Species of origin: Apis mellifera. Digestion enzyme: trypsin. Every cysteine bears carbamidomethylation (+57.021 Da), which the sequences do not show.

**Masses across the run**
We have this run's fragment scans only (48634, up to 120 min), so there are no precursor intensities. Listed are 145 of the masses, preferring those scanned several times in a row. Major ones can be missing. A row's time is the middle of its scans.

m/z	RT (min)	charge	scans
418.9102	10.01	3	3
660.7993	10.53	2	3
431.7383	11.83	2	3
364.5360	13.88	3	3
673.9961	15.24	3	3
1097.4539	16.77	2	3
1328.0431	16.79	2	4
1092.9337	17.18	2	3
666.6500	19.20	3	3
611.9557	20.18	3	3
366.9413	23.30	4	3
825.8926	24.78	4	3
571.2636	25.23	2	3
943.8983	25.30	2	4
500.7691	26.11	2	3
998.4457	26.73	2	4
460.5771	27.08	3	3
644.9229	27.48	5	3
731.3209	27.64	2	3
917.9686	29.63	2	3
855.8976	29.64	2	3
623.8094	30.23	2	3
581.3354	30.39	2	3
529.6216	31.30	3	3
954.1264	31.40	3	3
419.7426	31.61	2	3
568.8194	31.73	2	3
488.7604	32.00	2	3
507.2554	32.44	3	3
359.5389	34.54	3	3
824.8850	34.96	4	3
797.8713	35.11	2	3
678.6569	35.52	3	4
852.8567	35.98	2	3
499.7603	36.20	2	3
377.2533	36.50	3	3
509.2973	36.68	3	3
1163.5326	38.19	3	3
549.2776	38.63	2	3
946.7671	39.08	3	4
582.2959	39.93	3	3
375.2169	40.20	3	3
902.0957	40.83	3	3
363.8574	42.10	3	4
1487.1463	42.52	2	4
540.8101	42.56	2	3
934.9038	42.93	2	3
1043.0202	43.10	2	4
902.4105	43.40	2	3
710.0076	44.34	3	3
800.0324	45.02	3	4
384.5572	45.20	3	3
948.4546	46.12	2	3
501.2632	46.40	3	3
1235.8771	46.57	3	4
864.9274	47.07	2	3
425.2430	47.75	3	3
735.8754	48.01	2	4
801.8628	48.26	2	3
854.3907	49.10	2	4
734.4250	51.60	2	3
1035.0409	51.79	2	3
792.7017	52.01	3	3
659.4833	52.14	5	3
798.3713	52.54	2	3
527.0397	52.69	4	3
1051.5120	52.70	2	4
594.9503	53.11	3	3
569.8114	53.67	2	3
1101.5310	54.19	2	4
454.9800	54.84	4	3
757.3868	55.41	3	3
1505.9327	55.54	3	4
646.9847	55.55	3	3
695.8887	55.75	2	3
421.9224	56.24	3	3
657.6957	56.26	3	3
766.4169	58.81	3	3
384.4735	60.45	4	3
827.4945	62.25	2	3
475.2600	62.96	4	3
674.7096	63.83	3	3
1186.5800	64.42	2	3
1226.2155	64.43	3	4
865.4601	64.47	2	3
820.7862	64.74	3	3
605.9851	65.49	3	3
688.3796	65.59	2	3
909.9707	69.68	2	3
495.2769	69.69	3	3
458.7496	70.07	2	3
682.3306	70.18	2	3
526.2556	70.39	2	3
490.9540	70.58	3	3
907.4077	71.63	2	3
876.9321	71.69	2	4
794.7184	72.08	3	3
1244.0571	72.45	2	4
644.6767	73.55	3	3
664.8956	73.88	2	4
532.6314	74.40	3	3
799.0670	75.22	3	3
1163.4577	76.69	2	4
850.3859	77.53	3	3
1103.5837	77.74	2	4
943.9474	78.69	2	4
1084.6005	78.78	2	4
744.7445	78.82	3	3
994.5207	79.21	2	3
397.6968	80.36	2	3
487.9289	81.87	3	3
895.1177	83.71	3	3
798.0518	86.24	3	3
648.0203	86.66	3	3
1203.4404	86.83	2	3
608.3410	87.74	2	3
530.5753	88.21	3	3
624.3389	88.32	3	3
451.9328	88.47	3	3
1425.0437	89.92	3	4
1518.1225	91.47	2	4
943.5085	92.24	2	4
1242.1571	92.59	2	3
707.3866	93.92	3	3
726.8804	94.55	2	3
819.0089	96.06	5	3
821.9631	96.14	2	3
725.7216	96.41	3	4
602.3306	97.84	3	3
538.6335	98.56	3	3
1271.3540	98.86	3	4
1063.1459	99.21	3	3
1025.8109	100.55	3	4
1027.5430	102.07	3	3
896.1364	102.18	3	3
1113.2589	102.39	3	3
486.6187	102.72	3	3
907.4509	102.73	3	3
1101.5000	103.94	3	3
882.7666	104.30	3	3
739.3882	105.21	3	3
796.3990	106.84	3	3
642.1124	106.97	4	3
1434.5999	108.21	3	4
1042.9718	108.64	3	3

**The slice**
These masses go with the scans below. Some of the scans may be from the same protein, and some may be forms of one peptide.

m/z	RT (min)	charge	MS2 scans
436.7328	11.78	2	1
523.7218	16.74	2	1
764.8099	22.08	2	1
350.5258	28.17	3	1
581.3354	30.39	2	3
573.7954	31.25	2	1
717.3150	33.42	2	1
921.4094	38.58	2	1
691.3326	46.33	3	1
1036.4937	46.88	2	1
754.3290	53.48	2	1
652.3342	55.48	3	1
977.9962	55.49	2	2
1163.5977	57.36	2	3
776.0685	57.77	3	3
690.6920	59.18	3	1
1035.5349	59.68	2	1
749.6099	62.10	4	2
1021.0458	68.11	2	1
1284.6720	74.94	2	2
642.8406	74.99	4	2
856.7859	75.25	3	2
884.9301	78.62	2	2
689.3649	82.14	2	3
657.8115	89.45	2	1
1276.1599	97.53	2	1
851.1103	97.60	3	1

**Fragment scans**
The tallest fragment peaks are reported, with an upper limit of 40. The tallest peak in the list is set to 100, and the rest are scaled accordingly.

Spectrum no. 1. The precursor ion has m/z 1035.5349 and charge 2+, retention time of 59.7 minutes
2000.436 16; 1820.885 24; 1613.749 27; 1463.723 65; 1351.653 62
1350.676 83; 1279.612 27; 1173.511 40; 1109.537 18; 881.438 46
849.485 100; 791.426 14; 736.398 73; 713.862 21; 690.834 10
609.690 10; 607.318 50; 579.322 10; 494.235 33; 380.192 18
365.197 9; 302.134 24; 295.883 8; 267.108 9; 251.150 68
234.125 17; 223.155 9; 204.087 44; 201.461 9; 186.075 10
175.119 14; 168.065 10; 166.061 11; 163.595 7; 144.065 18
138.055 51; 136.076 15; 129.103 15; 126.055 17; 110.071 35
Fragment matches:
y1 175.119
y6 736.398
y7 849.485
y11 1279.612
y12 1350.676
y13 1463.723
b2 251.150
b3 380.192
b4 494.235
b5 607.318
b7 791.426
a2 223.155
a5 579.322
internal-HE 267.108
imm H 110.071
imm Y 136.076
Peptide candidates:
1. LHENLLANNSDLPSYITR | 0.99
Source protein: V-type proton ATPase subunit C (LOC411892, A0A7M7IQ34)

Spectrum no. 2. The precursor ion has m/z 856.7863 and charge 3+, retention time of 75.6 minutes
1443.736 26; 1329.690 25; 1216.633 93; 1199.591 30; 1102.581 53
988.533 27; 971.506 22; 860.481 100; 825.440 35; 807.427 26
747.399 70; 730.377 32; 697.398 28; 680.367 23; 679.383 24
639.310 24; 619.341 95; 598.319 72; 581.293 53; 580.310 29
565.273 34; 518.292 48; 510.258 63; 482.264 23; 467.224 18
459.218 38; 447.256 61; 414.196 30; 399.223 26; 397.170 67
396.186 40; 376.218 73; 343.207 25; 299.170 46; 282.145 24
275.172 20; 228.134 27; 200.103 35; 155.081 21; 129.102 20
Fragment matches:
y2 275.172
y3 376.218
y4 447.256
y5 518.292
y6 619.341
y7 747.399
y8 860.481
y9 988.533
y10 1102.581
y11 1216.633
y12 1329.690
y13 1443.736
b2 200.103
b3 299.170
b4 414.196
b6 598.319
b7 697.398
b8 825.440
y1-H2O 129.102
y7-NH3 730.377
y9-NH3 971.506
y11-NH3 1199.591
b3-NH3 282.145
b4-H2O 396.186
b4-NH3 397.170
b5-NH3 510.258
b6-H2O 580.310
b6-NH3 581.293
b7-H2O 679.383
b7-NH3 680.367
b8-H2O 807.427
internal-VQ 228.134
internal-AVDI 399.223
Peptide candidates:
1. QAVDIAVQATQNLNNQLQTAATQK | 0.99
Source protein: Apolipophorin-III-like protein (A4, A0A8U1C068)

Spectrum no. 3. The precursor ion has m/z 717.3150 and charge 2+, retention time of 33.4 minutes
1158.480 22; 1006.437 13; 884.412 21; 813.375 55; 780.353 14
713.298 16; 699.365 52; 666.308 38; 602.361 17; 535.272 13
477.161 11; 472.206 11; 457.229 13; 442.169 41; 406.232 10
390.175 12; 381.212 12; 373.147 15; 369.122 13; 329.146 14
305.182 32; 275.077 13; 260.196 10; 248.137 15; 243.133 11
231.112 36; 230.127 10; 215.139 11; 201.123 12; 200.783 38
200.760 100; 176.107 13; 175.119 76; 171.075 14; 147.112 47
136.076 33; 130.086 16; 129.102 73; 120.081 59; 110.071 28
Fragment matches:
y1 147.112
y3 305.182
y4 406.232
y5 535.272
y6 666.308
y7 813.375
y8 884.412
y10 1158.480
b3 390.175
y1-H2O 129.102
y1-NH3 130.086
y2-NH3 201.123
b3-NH3 373.147
a2 248.137
imm F 120.081
Peptide candidates:
1. QFNCAFMETSAK | 0.99
Source protein: small monomeric GTPase (413246, A0A7M7IGB4)

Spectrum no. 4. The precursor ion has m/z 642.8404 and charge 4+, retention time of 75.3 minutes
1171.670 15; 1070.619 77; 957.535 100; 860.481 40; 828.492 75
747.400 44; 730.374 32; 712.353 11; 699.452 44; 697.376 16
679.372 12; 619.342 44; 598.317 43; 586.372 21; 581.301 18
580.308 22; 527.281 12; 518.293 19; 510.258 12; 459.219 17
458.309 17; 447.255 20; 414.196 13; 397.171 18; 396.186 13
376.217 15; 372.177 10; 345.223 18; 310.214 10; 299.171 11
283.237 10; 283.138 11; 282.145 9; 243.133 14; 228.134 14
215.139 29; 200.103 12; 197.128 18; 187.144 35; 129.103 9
Same neutral mass as scan 2, in a different charge state and at about the same time. Recurring here: that scan's b4, b6, y3, y4, y5, y6, y7 and y8.
Fragment matches:
y3 376.217
y4 447.255
y5 518.293
y6 619.342
y7 747.400
y8 860.481
b2 200.103
b3 299.171
b4 414.196
b5 527.281
b6 598.317
b7 697.376
y1-H2O 129.103
y7-NH3 730.374
b3-NH3 282.145
b4-H2O 396.186
b4-NH3 397.171
b5-NH3 510.258
b6-H2O 580.308
b6-NH3 581.301
b7-H2O 679.372
internal-VQ 228.134
Peptide candidates:
1. QAVDIAVQATQNLNNQLQTAATQK | 0.99
Source protein: Apolipophorin-III-like protein (A4, A0A8U1C068)

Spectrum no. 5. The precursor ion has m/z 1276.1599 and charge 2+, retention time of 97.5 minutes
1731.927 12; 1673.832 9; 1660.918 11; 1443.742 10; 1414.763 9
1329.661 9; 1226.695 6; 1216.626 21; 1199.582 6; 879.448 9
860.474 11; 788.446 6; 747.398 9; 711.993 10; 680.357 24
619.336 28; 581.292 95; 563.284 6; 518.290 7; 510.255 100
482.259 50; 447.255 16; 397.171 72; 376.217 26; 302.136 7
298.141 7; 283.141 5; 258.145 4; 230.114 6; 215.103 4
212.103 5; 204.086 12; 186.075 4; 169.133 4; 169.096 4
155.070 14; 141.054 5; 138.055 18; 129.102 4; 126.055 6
Against scan 4, this peptide measures about 17.03 Da lighter. Recurring here: scan 4's y3, y4, y5, y6, y7 and y8. Shifted by that mass: scan 4's b4 to 397.171, b5 to 510.255, b6 to 581.292, b7 to 680.357.
Fragment matches:
y3 376.217
y4 447.255
y5 518.290
y6 619.336
y7 747.398
y8 860.474
y11 1216.626
y13 1443.742
b4 397.171
b5 510.255
b6 581.292
b7 680.357
b9 879.448
y1-H2O 129.102
y2-NH3 258.145
y11-NH3 1199.582
b6-H2O 563.284
b16-H2O 1673.832
a5 482.259
internal-TQ-H2O 212.103
internal-VD 215.103
internal-TQ 230.114
Peptide candidates:
1. [Gln->pyro-Glu]-QAVDIAVQATQNLNNQLQTAATQK | 0.99
Source protein: Apolipophorin-III-like protein (A4, A0A8U1C068)

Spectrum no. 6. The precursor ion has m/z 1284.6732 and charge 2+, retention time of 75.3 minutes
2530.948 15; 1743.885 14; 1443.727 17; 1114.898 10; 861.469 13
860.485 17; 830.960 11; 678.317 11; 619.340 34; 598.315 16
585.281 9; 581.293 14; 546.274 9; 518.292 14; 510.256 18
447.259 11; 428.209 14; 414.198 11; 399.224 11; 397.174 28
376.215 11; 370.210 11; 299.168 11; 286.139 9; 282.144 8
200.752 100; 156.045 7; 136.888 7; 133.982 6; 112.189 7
The same neutral mass as scan 4, at another charge and at about the same time. Recurring here: that scan's b3, b4, b6, y3, y4, y5, y6 and y8.
Fragment matches:
y3 376.215
y4 447.259
y5 518.292
y6 619.340
y8 860.485
y13 1443.727
y16 1743.885
b3 299.168
b4 414.198
b6 598.315
b3-NH3 282.144
b4-NH3 397.174
b5-NH3 510.256
b6-NH3 581.293
internal-AVD 286.139
internal-AVDI 399.224
Peptide candidates:
1. QAVDIAVQATQNLNNQLQTAATQK | 0.90
Source protein: Apolipophorin-III-like protein (A4, A0A8U1C068)

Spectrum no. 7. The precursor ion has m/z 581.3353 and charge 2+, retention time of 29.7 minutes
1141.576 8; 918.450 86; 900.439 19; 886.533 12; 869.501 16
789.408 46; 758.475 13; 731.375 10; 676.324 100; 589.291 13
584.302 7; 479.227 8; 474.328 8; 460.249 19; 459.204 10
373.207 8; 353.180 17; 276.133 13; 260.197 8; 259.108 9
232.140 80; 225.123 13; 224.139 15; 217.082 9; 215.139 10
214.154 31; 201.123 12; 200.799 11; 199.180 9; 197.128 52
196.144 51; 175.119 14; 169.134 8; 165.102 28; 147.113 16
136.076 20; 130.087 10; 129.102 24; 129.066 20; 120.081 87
Fragment matches:
y1 147.113
y2 260.197
y4 474.328
y7 758.475
y8 886.533
b2 276.133
y1-H2O 129.102
y1-NH3 130.087
y8-NH3 869.501
b2-NH3 259.108
imm F 120.081
Peptide candidates:
1. FQQGVQTLLK | 0.99
Source protein: Apolipophorin-III-like protein (A4, A0A8U1C068)

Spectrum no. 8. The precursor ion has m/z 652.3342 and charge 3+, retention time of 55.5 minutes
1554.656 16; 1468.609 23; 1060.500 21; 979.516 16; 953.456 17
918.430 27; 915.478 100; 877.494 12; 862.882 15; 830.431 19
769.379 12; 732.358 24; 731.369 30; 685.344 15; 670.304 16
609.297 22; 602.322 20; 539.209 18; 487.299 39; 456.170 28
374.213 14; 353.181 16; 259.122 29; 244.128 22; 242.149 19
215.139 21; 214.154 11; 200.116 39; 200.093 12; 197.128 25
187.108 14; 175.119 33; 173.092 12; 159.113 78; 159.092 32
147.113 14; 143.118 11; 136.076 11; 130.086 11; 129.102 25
Fragment matches:
y1 147.113
y8 915.478
b2 242.149
y1-H2O 129.102
y1-NH3 130.086
b3-NH3 353.181
b5-H2O 609.297
a2 214.154
internal-PDQD 456.170
internal-PDQDTI 670.304
imm W 159.092
Peptide candidates:
1. QIQEQWNIPDQDTIVK | 0.60
Source protein: Apolipophorin-III-like protein (A4, A0A8U1C068), if the peptide is right

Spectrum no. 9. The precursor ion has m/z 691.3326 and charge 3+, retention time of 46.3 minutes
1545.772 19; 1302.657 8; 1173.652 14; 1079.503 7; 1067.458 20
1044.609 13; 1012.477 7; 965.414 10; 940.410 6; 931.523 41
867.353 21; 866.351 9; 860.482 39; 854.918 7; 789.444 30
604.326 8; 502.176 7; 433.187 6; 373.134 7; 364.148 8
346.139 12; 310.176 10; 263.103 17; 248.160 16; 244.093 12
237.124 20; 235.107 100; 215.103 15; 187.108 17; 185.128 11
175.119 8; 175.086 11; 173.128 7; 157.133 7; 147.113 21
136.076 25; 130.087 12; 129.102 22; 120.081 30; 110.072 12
Fragment matches:
y1 147.113
y2 248.160
y5 604.326
y7 789.444
y8 860.482
y9 931.523
y10 1044.609
y11 1173.652
y14 1545.772
y15++ 854.918
b2 263.103
b3 364.148
y1-H2O 129.102
y1-NH3 130.087
b3-H2O 346.139
a2 235.107
internal-LA-CO 157.133
internal-LA 185.128
internal-NE 244.093
internal-NEE 373.134
internal-NEEE 502.176
imm F 120.081
imm Y 136.076
Peptide candidates:
1. DFTYNEEELAAGKNEITK | 0.99
Source protein: V-type proton ATPase subunit C (LOC411892, A0A7M7IQ34)

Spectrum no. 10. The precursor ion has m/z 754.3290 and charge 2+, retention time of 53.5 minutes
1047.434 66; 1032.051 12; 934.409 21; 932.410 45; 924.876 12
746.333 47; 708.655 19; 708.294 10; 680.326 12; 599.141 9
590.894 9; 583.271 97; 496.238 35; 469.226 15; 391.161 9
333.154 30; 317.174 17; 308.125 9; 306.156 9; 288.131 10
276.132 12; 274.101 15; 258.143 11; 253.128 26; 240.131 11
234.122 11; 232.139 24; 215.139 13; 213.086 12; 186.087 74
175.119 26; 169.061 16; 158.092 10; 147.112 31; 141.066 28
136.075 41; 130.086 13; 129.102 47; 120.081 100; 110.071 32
Fragment matches:
y1 147.112
y4 496.238
y5 583.271
y6 746.333
y7 932.410
y8 1047.434
b2 186.087
b3 333.154
y1-H2O 129.102
y1-NH3 130.086
y2-H2O 258.143
b2-NH3 169.061
a2 158.092
internal-FQ 276.132
internal-YSG 308.125
internal-FQD 391.161
imm F 120.081
imm Y 136.075
Peptide candidates:
1. ANFQDWYSGYEK | 0.99
Source protein: V-type proton ATPase subunit C (LOC411892, A0A7M7IQ34)

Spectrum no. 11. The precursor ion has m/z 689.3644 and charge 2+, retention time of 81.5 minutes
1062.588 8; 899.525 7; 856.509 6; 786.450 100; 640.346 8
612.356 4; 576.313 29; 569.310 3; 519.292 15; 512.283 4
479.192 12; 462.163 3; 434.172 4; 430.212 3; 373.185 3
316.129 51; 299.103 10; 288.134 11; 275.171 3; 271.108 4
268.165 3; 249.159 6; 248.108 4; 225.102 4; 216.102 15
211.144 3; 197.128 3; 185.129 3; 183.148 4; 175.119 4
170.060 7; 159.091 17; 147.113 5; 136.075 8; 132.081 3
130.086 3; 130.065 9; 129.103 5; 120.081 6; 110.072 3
Fragment matches:
y1 147.113
y3 275.171
y5 519.292
y6 576.313
y8 786.450
y9 899.525
y10 1062.588
b2 316.129
b3 479.192
y1-H2O 129.103
y1-NH3 130.086
a2 288.134
internal-IP-CO 183.148
internal-IP 211.144
internal-PLG 268.165
internal-PFGA 373.185
internal-PLGPF 512.283
internal-PLGPFG 569.310
imm F 120.081
imm Y 136.075
imm W 159.091
Peptide candidates:
1. WEYIPLGPFGAK | 0.99
Source protein: Fumarylacetoacetase (LOC552210, A0A7M7SRL6)

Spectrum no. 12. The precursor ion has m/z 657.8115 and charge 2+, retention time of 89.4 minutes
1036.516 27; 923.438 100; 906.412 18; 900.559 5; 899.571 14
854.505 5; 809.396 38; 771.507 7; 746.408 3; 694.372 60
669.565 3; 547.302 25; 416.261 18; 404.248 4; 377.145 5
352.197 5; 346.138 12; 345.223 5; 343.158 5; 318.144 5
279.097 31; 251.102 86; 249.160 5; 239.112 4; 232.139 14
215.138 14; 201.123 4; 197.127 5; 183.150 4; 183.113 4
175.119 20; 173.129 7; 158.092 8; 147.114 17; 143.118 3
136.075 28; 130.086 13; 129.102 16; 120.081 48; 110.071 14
Fragment matches:
y1 175.119
y2 232.139
y3 345.223
y4 416.261
y5 547.302
y6 694.372
y7 809.396
y8 923.438
y9 1036.516
b2 279.097
y1-NH3 158.092
y8-NH3 906.412
a2 251.102
internal-LND 343.158
internal-NDF 377.145
imm F 120.081
imm Y 136.075
Peptide candidates:
1. DYLNDFMALGR | 0.99
Source protein: Fumarylacetoacetase (LOC552210, A0A7M7SRL6)

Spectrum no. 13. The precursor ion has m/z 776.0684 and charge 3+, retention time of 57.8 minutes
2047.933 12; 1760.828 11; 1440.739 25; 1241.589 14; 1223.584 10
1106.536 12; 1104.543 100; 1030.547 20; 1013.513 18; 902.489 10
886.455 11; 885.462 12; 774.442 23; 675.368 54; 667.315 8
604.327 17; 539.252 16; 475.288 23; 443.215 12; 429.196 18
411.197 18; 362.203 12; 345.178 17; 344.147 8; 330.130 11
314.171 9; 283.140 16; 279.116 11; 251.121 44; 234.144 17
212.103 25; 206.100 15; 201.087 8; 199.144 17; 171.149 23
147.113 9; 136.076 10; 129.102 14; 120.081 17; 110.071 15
Fragment matches:
y1 147.113
y2 234.144
y3 362.203
y4 475.288
y5 604.327
y6 675.368
y7 774.442
y8 902.489
y9 1030.547
y13 1440.739
b2 199.144
b3 314.171
b4 429.196
b9 886.455
y1-H2O 129.102
y3-NH3 345.178
y8-NH3 885.462
y9-NH3 1013.513
a2 171.149
internal-AE 201.087
internal-PN 212.103
internal-PNA 283.140
internal-VDD 330.130
internal-DDI 344.147
internal-PNAQ 411.197
internal-VDDI 443.215
internal-PNAQQ 539.252
internal-PNAQQQ 667.315
Peptide candidates:
1. VVDDISSGIPNAQQQVAELQSK | 0.99
Source protein: Apolipophorin-III-like protein (A4, A0A8U1C068)

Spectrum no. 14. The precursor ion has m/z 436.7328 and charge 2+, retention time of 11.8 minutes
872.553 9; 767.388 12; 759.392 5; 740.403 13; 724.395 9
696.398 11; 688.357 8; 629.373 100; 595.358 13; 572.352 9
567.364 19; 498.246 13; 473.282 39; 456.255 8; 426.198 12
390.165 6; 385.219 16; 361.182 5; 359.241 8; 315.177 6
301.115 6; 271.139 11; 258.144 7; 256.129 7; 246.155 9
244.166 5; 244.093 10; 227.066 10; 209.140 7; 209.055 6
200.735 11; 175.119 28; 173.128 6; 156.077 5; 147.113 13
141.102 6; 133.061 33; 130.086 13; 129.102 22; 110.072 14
Fragment matches:
y1 175.119
y2 246.155
y3 359.241
y4 473.282
y5 572.352
y6 629.373
b2 244.093
b3 301.115
y4-NH3 456.255
y7-NH3 740.403
b2-NH3 227.066
internal-GVN 271.139
Peptide candidates:
1. DQGVNLAR | 0.99
Source protein: small monomeric GTPase (413246, A0A7M7IGB4)

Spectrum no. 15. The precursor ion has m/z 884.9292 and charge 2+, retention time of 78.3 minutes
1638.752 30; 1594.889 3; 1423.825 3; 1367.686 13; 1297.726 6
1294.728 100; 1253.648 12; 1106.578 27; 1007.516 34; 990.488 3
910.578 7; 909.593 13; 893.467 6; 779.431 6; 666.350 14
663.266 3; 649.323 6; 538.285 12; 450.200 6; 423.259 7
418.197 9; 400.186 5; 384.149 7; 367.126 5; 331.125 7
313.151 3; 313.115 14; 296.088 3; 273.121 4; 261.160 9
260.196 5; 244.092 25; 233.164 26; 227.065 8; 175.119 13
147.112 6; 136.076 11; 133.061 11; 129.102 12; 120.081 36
Fragment matches:
y1 147.112
y2 260.196
y3 423.259
y4 538.285
y5 666.350
y6 779.431
y7 893.467
y8 1007.516
y9 1106.578
y10 1253.648
y11 1367.686
b2 244.092
b3 331.125
b6 663.266
y1-H2O 129.102
y5-NH3 649.323
y8-NH3 990.488
b2-NH3 227.065
b3-H2O 313.115
b4-H2O 384.149
internal-SAN 273.121
imm F 120.081
imm Y 136.076
Peptide candidates:
1. DQSANFVNNIQDYIK | 0.99
Source protein: Apolipophorin-III-like protein (A4, A0A8U1C068)

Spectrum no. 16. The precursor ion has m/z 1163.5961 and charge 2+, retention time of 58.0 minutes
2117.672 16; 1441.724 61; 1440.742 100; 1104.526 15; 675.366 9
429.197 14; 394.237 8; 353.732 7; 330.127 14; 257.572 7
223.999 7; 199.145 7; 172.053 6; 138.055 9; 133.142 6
The same neutral mass as scan 13, at another charge and at about the same time. Shared peaks include that scan's b2, b4, y6 and y13.
Fragment matches:
y6 675.366
y13 1440.742
b2 199.145
b4 429.197
internal-VDD 330.127
Peptide candidates:
1. VVDDISSGIPNAQQQVAELQSK | 0.60
Source protein: Apolipophorin-III-like protein (A4, A0A8U1C068), if the peptide is right

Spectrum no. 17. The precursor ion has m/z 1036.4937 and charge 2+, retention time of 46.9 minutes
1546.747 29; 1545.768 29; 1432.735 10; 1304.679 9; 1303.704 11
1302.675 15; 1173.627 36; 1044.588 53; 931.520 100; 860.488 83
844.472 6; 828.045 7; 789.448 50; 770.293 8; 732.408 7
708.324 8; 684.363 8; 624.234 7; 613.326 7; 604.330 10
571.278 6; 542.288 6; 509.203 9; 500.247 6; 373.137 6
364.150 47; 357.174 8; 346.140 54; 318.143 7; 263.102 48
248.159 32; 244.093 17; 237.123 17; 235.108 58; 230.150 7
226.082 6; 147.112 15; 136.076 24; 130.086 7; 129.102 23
Same neutral mass as scan 9, at another charge. The peaks in common include that scan's y2, y5, y7, y8, y9, y10, y11 and y14.
Fragment matches:
y1 147.112
y2 248.159
y5 604.330
y7 789.448
y8 860.488
y9 931.520
y10 1044.588
y11 1173.627
y12 1302.675
y14 1545.768
b2 263.102
b3 364.150
b6 770.293
y1-H2O 129.102
y1-NH3 130.086
y2-H2O 230.150
b3-H2O 346.140
b4-H2O 509.203
b5-NH3 624.234
a2 235.108
internal-NE-H2O 226.082
internal-NE 244.093
internal-NEI 357.174
internal-NEE 373.137
imm Y 136.076
Peptide candidates:
1. DFTYNEEELAAGKNEITK | 0.99
Source protein: V-type proton ATPase subunit C (LOC411892, A0A7M7IQ34)

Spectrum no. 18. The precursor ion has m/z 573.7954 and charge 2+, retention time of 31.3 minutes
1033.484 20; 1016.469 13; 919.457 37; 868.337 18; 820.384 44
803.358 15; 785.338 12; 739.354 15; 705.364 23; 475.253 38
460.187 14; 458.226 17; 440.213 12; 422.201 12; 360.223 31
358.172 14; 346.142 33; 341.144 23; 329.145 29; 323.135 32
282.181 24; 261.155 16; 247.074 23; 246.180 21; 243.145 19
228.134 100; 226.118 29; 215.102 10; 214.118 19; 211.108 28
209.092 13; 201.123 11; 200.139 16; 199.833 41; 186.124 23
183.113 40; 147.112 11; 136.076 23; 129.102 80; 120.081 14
Fragment matches:
y2 246.180
y3 360.223
y4 475.253
y6 705.364
y7 820.384
y8 919.457
y9 1033.484
b2 228.134
y4-NH3 458.226
y7-NH3 803.358
y9-NH3 1016.469
b2-NH3 211.108
a2 200.139
internal-NVD 329.145
internal-VDM 346.142
internal-DNK 358.172
internal-NVDM 460.187
Peptide candidates:
1. INVDMVDNKV | 0.99
Source protein: V-type proton ATPase subunit C (LOC411892, A0A7M7IQ34)

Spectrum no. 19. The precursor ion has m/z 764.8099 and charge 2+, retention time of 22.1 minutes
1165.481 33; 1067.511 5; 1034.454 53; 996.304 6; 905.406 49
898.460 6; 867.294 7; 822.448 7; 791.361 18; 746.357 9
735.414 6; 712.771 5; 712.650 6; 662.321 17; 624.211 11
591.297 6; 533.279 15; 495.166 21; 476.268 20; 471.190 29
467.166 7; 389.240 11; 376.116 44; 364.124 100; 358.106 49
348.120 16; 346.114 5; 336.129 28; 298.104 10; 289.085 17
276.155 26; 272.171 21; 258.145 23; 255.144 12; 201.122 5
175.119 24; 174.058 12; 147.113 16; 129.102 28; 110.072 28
Fragment matches:
y1 175.119
y2 272.171
y4 533.279
y5 662.321
y6 791.361
y7 905.406
y8 1034.454
y9 1165.481
b3 364.124
b4 495.166
b5 624.211
b7 867.294
y2-NH3 255.144
b3-H2O 346.114
a3 336.129
a4 467.166
imm H 110.072
Peptide candidates:
1. [Gln->pyro-Glu]-QDHMENEEFNPR | 0.99
Source protein: Nucleobindin-2 (LOC408600, A0A7M7III5)

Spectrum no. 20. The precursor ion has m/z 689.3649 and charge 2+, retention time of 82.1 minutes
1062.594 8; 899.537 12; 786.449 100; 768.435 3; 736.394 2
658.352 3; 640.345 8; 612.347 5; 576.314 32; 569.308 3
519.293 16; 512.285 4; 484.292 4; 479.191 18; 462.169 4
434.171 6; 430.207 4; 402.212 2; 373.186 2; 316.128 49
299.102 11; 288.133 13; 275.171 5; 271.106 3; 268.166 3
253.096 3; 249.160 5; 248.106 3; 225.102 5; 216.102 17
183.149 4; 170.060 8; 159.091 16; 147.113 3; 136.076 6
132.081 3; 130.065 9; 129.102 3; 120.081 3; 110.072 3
The same precursor as scan 11. The peaks in common include scan 11's b3, y1, y3, y5, y6, y8, y9 and y10.
Fragment matches:
y1 147.113
y3 275.171
y5 519.293
y6 576.314
y8 786.449
y9 899.537
y10 1062.594
b2 316.128
b3 479.191
y1-H2O 129.102
a2 288.133
internal-PLG 268.166
internal-PFGA 373.186
internal-PLGPF 512.285
internal-PLGPFG 569.308
imm F 120.081
imm Y 136.076
imm W 159.091
Peptide candidates:
1. WEYIPLGPFGAK | 0.99
Source protein: Fumarylacetoacetase (LOC552210, A0A7M7SRL6)

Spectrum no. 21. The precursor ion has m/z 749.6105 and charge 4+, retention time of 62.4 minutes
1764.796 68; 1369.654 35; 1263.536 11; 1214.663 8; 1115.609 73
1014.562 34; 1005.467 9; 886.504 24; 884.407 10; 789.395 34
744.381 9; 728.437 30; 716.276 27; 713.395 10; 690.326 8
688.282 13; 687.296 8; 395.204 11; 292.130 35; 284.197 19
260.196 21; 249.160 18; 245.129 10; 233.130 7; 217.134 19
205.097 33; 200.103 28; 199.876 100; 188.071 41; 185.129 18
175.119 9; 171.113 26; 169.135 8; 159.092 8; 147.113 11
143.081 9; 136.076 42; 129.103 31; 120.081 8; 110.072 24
Fragment matches:
y1 147.113
y2 260.196
y10 1263.536
y14 1764.796
b7 789.395
b7++ 395.204
y1-H2O 129.103
y11-H2O++ 687.296
a2 169.135
internal-PNVHQN 690.326
imm H 110.072
imm F 120.081
imm Y 136.076
Peptide candidates:
1. VPNVHQNPTPFPYLQHNESCNFDIK | 0.60
Source protein: Fumarylacetoacetase (LOC552210, A0A7M7SRL6), if the peptide is right

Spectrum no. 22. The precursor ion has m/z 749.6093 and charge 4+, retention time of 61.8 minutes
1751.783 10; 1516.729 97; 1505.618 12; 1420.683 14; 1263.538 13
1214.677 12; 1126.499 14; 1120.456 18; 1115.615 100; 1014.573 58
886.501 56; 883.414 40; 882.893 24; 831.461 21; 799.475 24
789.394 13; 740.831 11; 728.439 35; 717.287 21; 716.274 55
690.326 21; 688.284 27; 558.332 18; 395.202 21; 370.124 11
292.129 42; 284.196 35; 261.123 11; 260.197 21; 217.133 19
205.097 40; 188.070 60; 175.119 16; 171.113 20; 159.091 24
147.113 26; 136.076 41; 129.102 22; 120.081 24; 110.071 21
Fragment matches:
y1 147.113
y2 260.197
y7 883.414
y9 1126.499
y10 1263.538
y14++ 882.893
b7 789.394
b7++ 395.202
y1-H2O 129.102
imm H 110.071
imm F 120.081
imm Y 136.076
Peptide candidates:
1. VPNVHQNPTPFPYLQHNESCNFDIK | 0.90
Source protein: Fumarylacetoacetase (LOC552210, A0A7M7SRL6)

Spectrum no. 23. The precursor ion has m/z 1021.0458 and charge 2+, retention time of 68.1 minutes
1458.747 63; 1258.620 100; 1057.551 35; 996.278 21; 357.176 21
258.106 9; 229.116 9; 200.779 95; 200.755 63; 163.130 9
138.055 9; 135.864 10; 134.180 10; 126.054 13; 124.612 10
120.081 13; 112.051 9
Fragment matches:
y9 1057.551
y11 1258.620
y13 1458.747
b3 357.176
internal-DL 229.116
Peptide candidates:
1. LQDLLSISNPTLQESNIR | 0.60
Source protein: Fumarylacetoacetase (LOC552210, A0A7M7SRL6), if the peptide is right

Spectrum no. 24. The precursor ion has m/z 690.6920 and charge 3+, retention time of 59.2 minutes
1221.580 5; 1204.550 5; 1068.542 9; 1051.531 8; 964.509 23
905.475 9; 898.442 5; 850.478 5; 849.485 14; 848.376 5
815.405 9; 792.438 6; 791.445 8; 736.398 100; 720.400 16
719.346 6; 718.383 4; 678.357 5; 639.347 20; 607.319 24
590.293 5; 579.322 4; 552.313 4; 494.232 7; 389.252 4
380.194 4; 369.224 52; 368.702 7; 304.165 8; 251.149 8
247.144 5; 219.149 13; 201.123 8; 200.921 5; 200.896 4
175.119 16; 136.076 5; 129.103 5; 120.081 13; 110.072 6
The same neutral mass as scan 1, in a different charge state and at about the same time. Recurring here: that scan's b2, b3, b4, b5, b7, y1, y6 and y7.
Fragment matches:
y1 175.119
y3 389.252
y4 552.313
y5 639.347
y6 736.398
y6++ 368.702
y7 849.485
y8 964.509
y9 1051.531
b2 251.149
b3 380.194
b4 494.232
b5 607.319
b5++ 304.165
b6 720.400
b7 791.445
b8 905.475
b11 1221.580
y6-H2O 718.383
b5-NH3 590.293
b11-NH3 1204.550
a5 579.322
imm H 110.072
imm Y 136.076
Peptide candidates:
1. LHENLLANNSDLPSYITR | 0.99
Source protein: V-type proton ATPase subunit C (LOC411892, A0A7M7IQ34)

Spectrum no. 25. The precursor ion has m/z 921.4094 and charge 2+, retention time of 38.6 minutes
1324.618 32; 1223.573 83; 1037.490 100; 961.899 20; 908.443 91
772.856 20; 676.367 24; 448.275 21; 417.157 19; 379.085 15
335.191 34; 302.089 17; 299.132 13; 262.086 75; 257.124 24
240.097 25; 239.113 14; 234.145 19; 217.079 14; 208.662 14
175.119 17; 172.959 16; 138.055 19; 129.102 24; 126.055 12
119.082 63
Fragment matches:
y2 234.145
y3 335.191
y4 448.275
y6 676.367
y8 908.443
y9 1037.490
y10 1223.573
y11 1324.618
b2 262.086
y1-H2O 129.102
internal-QQ 257.124
internal-CQQ 417.157
Peptide candidates:
1. TCQQTWETMNNLTSK | 0.99
Source protein: V-type proton ATPase subunit C (LOC411892, A0A7M7IQ34)

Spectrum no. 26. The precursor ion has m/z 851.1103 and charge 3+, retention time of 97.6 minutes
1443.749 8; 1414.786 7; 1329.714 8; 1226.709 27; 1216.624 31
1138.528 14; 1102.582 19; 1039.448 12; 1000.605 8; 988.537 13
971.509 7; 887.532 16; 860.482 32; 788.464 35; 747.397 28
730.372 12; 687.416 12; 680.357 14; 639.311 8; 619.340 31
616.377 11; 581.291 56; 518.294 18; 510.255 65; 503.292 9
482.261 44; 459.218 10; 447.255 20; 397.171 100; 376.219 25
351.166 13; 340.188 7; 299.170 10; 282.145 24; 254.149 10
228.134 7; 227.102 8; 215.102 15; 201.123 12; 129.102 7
The same neutral mass as scan 5, in a different charge state and at about the same time. Recurring here: that scan's y3, y4, y5, y6, y7, y8, y11 and y13.
Fragment matches:
y3 376.219
y4 447.255
y5 518.294
y6 619.340
y7 747.397
y8 860.482
y9 988.537
y10 1102.582
y11 1216.624
y12 1329.714
y13 1443.749
b3 282.145
b4 397.171
b5 510.255
b6 581.291
b7 680.357
y1-H2O 129.102
y7-NH3 730.372
y9-NH3 971.509
a3 254.149
a5 482.261
internal-VD 215.102
internal-VQ 228.134
internal-AVQ 299.170
Peptide candidates:
1. [Gln->pyro-Glu]-QAVDIAVQATQNLNNQLQTAATQK | 0.99
Source protein: Apolipophorin-III-like protein (A4, A0A8U1C068)

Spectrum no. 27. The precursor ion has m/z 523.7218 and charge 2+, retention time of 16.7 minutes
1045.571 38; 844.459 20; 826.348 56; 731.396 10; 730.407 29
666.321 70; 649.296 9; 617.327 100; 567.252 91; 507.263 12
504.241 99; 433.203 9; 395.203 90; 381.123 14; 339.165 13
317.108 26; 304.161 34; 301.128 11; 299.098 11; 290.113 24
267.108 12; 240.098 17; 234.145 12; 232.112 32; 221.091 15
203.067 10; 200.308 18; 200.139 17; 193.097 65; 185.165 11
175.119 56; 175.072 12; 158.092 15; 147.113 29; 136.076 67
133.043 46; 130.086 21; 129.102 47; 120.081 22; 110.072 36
Fragment matches:
y1 175.119
y3 395.203
y5 567.252
y6 666.321
y7 826.348
b2 221.091
b3 381.123
y1-NH3 158.092
y6-NH3 649.296
a2 193.097
imm C(cam) 133.043
imm Y 136.076
Peptide candidates:
1. GYCVGDGYR | 0.99
Source protein: Fumarylacetoacetase (LOC552210, A0A7M7SRL6)
Probably co-isolated: DSNLIAEER (2+, m/z 523.76): b2 203.067, y2 304.161, b3 317.108, y3 433.203, y4 504.241, y5 617.327, y6 730.407

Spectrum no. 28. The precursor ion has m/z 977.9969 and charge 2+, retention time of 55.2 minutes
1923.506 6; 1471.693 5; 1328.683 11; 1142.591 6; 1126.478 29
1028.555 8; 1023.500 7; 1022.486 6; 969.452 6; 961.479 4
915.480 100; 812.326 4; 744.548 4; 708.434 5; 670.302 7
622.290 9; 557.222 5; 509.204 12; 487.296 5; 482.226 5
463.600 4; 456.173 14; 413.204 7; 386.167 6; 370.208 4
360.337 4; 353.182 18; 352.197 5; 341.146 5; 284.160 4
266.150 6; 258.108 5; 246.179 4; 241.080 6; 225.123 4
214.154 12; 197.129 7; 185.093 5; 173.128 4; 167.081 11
Fragment matches:
y2 246.179
y8 915.480
y9 1028.555
y10 1142.591
y11 1328.683
b3 370.208
b2-NH3 225.123
b3-H2O 352.197
b3-NH3 353.182
b4-NH3 482.226
b8-H2O 1022.486
b8-NH3 1023.500
a2 214.154
internal-QE 258.108
internal-PDQ 341.146
internal-QEQ 386.167
internal-PDQD 456.173
internal-PDQDTI 670.302
Peptide candidates:
1. QIQEQWNIPDQDTIVK | 0.90
Source protein: Apolipophorin-III-like protein (A4, A0A8U1C068)

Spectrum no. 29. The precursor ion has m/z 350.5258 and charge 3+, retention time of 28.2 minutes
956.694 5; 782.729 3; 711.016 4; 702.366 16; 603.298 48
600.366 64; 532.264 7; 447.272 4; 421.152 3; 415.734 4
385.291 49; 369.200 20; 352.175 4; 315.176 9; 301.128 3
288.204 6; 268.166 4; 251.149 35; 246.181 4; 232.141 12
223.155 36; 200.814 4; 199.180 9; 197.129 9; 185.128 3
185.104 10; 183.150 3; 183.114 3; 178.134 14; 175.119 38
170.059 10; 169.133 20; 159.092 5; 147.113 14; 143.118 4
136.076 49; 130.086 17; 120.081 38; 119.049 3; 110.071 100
Fragment matches:
y1 175.119
y2 232.141
y3 369.200
y3++ 185.104
y4 532.264
y5 603.298
y6 702.366
b2 251.149
b4 447.272
y3-NH3 352.175
a2 223.155
internal-PV-CO 169.133
internal-PV 197.129
internal-PVA 268.166
internal-YH 301.128
imm H 110.071
imm Y 136.076
Peptide candidates:
1. HLPVAYHGR | 0.99
Source protein: Fumarylacetoacetase (LOC552210, A0A7M7SRL6)

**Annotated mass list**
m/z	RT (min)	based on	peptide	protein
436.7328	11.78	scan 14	DQGVNLAR	small monomeric GTPase (A0A7M7IGB4)
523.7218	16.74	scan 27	GYCVGDGYR	Fumarylacetoacetase (A0A7M7SRL6)
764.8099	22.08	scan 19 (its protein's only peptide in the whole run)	[Gln->pyro-Glu]-QDHMENEEFNPR	Nucleobindin-2 (A0A7M7III5) (rests on one peptide)
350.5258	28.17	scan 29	HLPVAYHGR	Fumarylacetoacetase (A0A7M7SRL6)
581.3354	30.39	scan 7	FQQGVQTLLK	Apolipophorin-III-like protein (A0A8U1C068)
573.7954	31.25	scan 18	INVDMVDNKV	V-type proton ATPase subunit C (A0A7M7IQ34)
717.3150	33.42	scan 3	QFNCAFMETSAK	small monomeric GTPase (A0A7M7IGB4)
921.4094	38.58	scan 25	TCQQTWETMNNLTSK	V-type proton ATPase subunit C (A0A7M7IQ34)
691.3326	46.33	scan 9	DFTYNEEELAAGKNEITK	V-type proton ATPase subunit C (A0A7M7IQ34)
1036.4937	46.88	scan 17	DFTYNEEELAAGKNEITK	V-type proton ATPase subunit C (A0A7M7IQ34)
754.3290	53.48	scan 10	ANFQDWYSGYEK	V-type proton ATPase subunit C (A0A7M7IQ34)
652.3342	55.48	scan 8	QIQEQWNIPDQDTIVK (uncertain)	Apolipophorin-III-like protein (A0A8U1C068), if the peptide is right
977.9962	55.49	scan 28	QIQEQWNIPDQDTIVK	Apolipophorin-III-like protein (A0A8U1C068)
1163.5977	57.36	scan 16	VVDDISSGIPNAQQQVAELQSK (uncertain)	Apolipophorin-III-like protein (A0A8U1C068), if the peptide is right
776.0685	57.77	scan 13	VVDDISSGIPNAQQQVAELQSK	Apolipophorin-III-like protein (A0A8U1C068)
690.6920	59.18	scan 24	LHENLLANNSDLPSYITR	V-type proton ATPase subunit C (A0A7M7IQ34)
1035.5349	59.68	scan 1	LHENLLANNSDLPSYITR	V-type proton ATPase subunit C (A0A7M7IQ34)
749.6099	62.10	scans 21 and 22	VPNVHQNPTPFPYLQHNESCNFDIK	Fumarylacetoacetase (A0A7M7SRL6)
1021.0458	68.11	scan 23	LQDLLSISNPTLQESNIR (uncertain)	Fumarylacetoacetase (A0A7M7SRL6), if the peptide is right
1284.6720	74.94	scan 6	QAVDIAVQATQNLNNQLQTAATQK	Apolipophorin-III-like protein (A0A8U1C068)
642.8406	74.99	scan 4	QAVDIAVQATQNLNNQLQTAATQK	Apolipophorin-III-like protein (A0A8U1C068)
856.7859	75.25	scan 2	QAVDIAVQATQNLNNQLQTAATQK	Apolipophorin-III-like protein (A0A8U1C068)
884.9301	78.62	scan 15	DQSANFVNNIQDYIK	Apolipophorin-III-like protein (A0A8U1C068)
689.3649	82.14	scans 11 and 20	WEYIPLGPFGAK	Fumarylacetoacetase (A0A7M7SRL6)
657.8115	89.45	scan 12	DYLNDFMALGR	Fumarylacetoacetase (A0A7M7SRL6)
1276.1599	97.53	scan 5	[Gln->pyro-Glu]-QAVDIAVQATQNLNNQLQTAATQK	Apolipophorin-III-like protein (A0A8U1C068)
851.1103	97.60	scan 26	[Gln->pyro-Glu]-QAVDIAVQATQNLNNQLQTAATQK	Apolipophorin-III-like protein (A0A8U1C068)

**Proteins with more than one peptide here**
- Scans 1, 9, 10, 17, 18, 24 and 25: 5 peptides of V-type proton ATPase subunit C (LOC411892, A0A7M7IQ34). These scans cover residues 14-28, 87-104, 192-203, 250-267 and 379-388 of its 388 residues.
- Scans 2, 4, 5, 6, 7, 13, 15, 26 and 28: 5 peptides of Apolipophorin-III-like protein (A4, A0A8U1C068). These scans cover residues 52-67, 71-85, 112-143 and 169-192 of its 193 residues. Scans 8 and 16 may belong here too.
- Scans 3 and 14: 2 peptides of small monomeric GTPase (413246, A0A7M7IGB4). These scans cover residues 129-148 of its 184 residues.
- Scans 11, 12, 20, 22, 27 and 29: 5 peptides of Fumarylacetoacetase (LOC552210, A0A7M7SRL6). These scans cover residues 66-76, 154-162, 243-254, 275-299 and 394-402 of its 418 residues. Scans 21 and 23 may belong here too.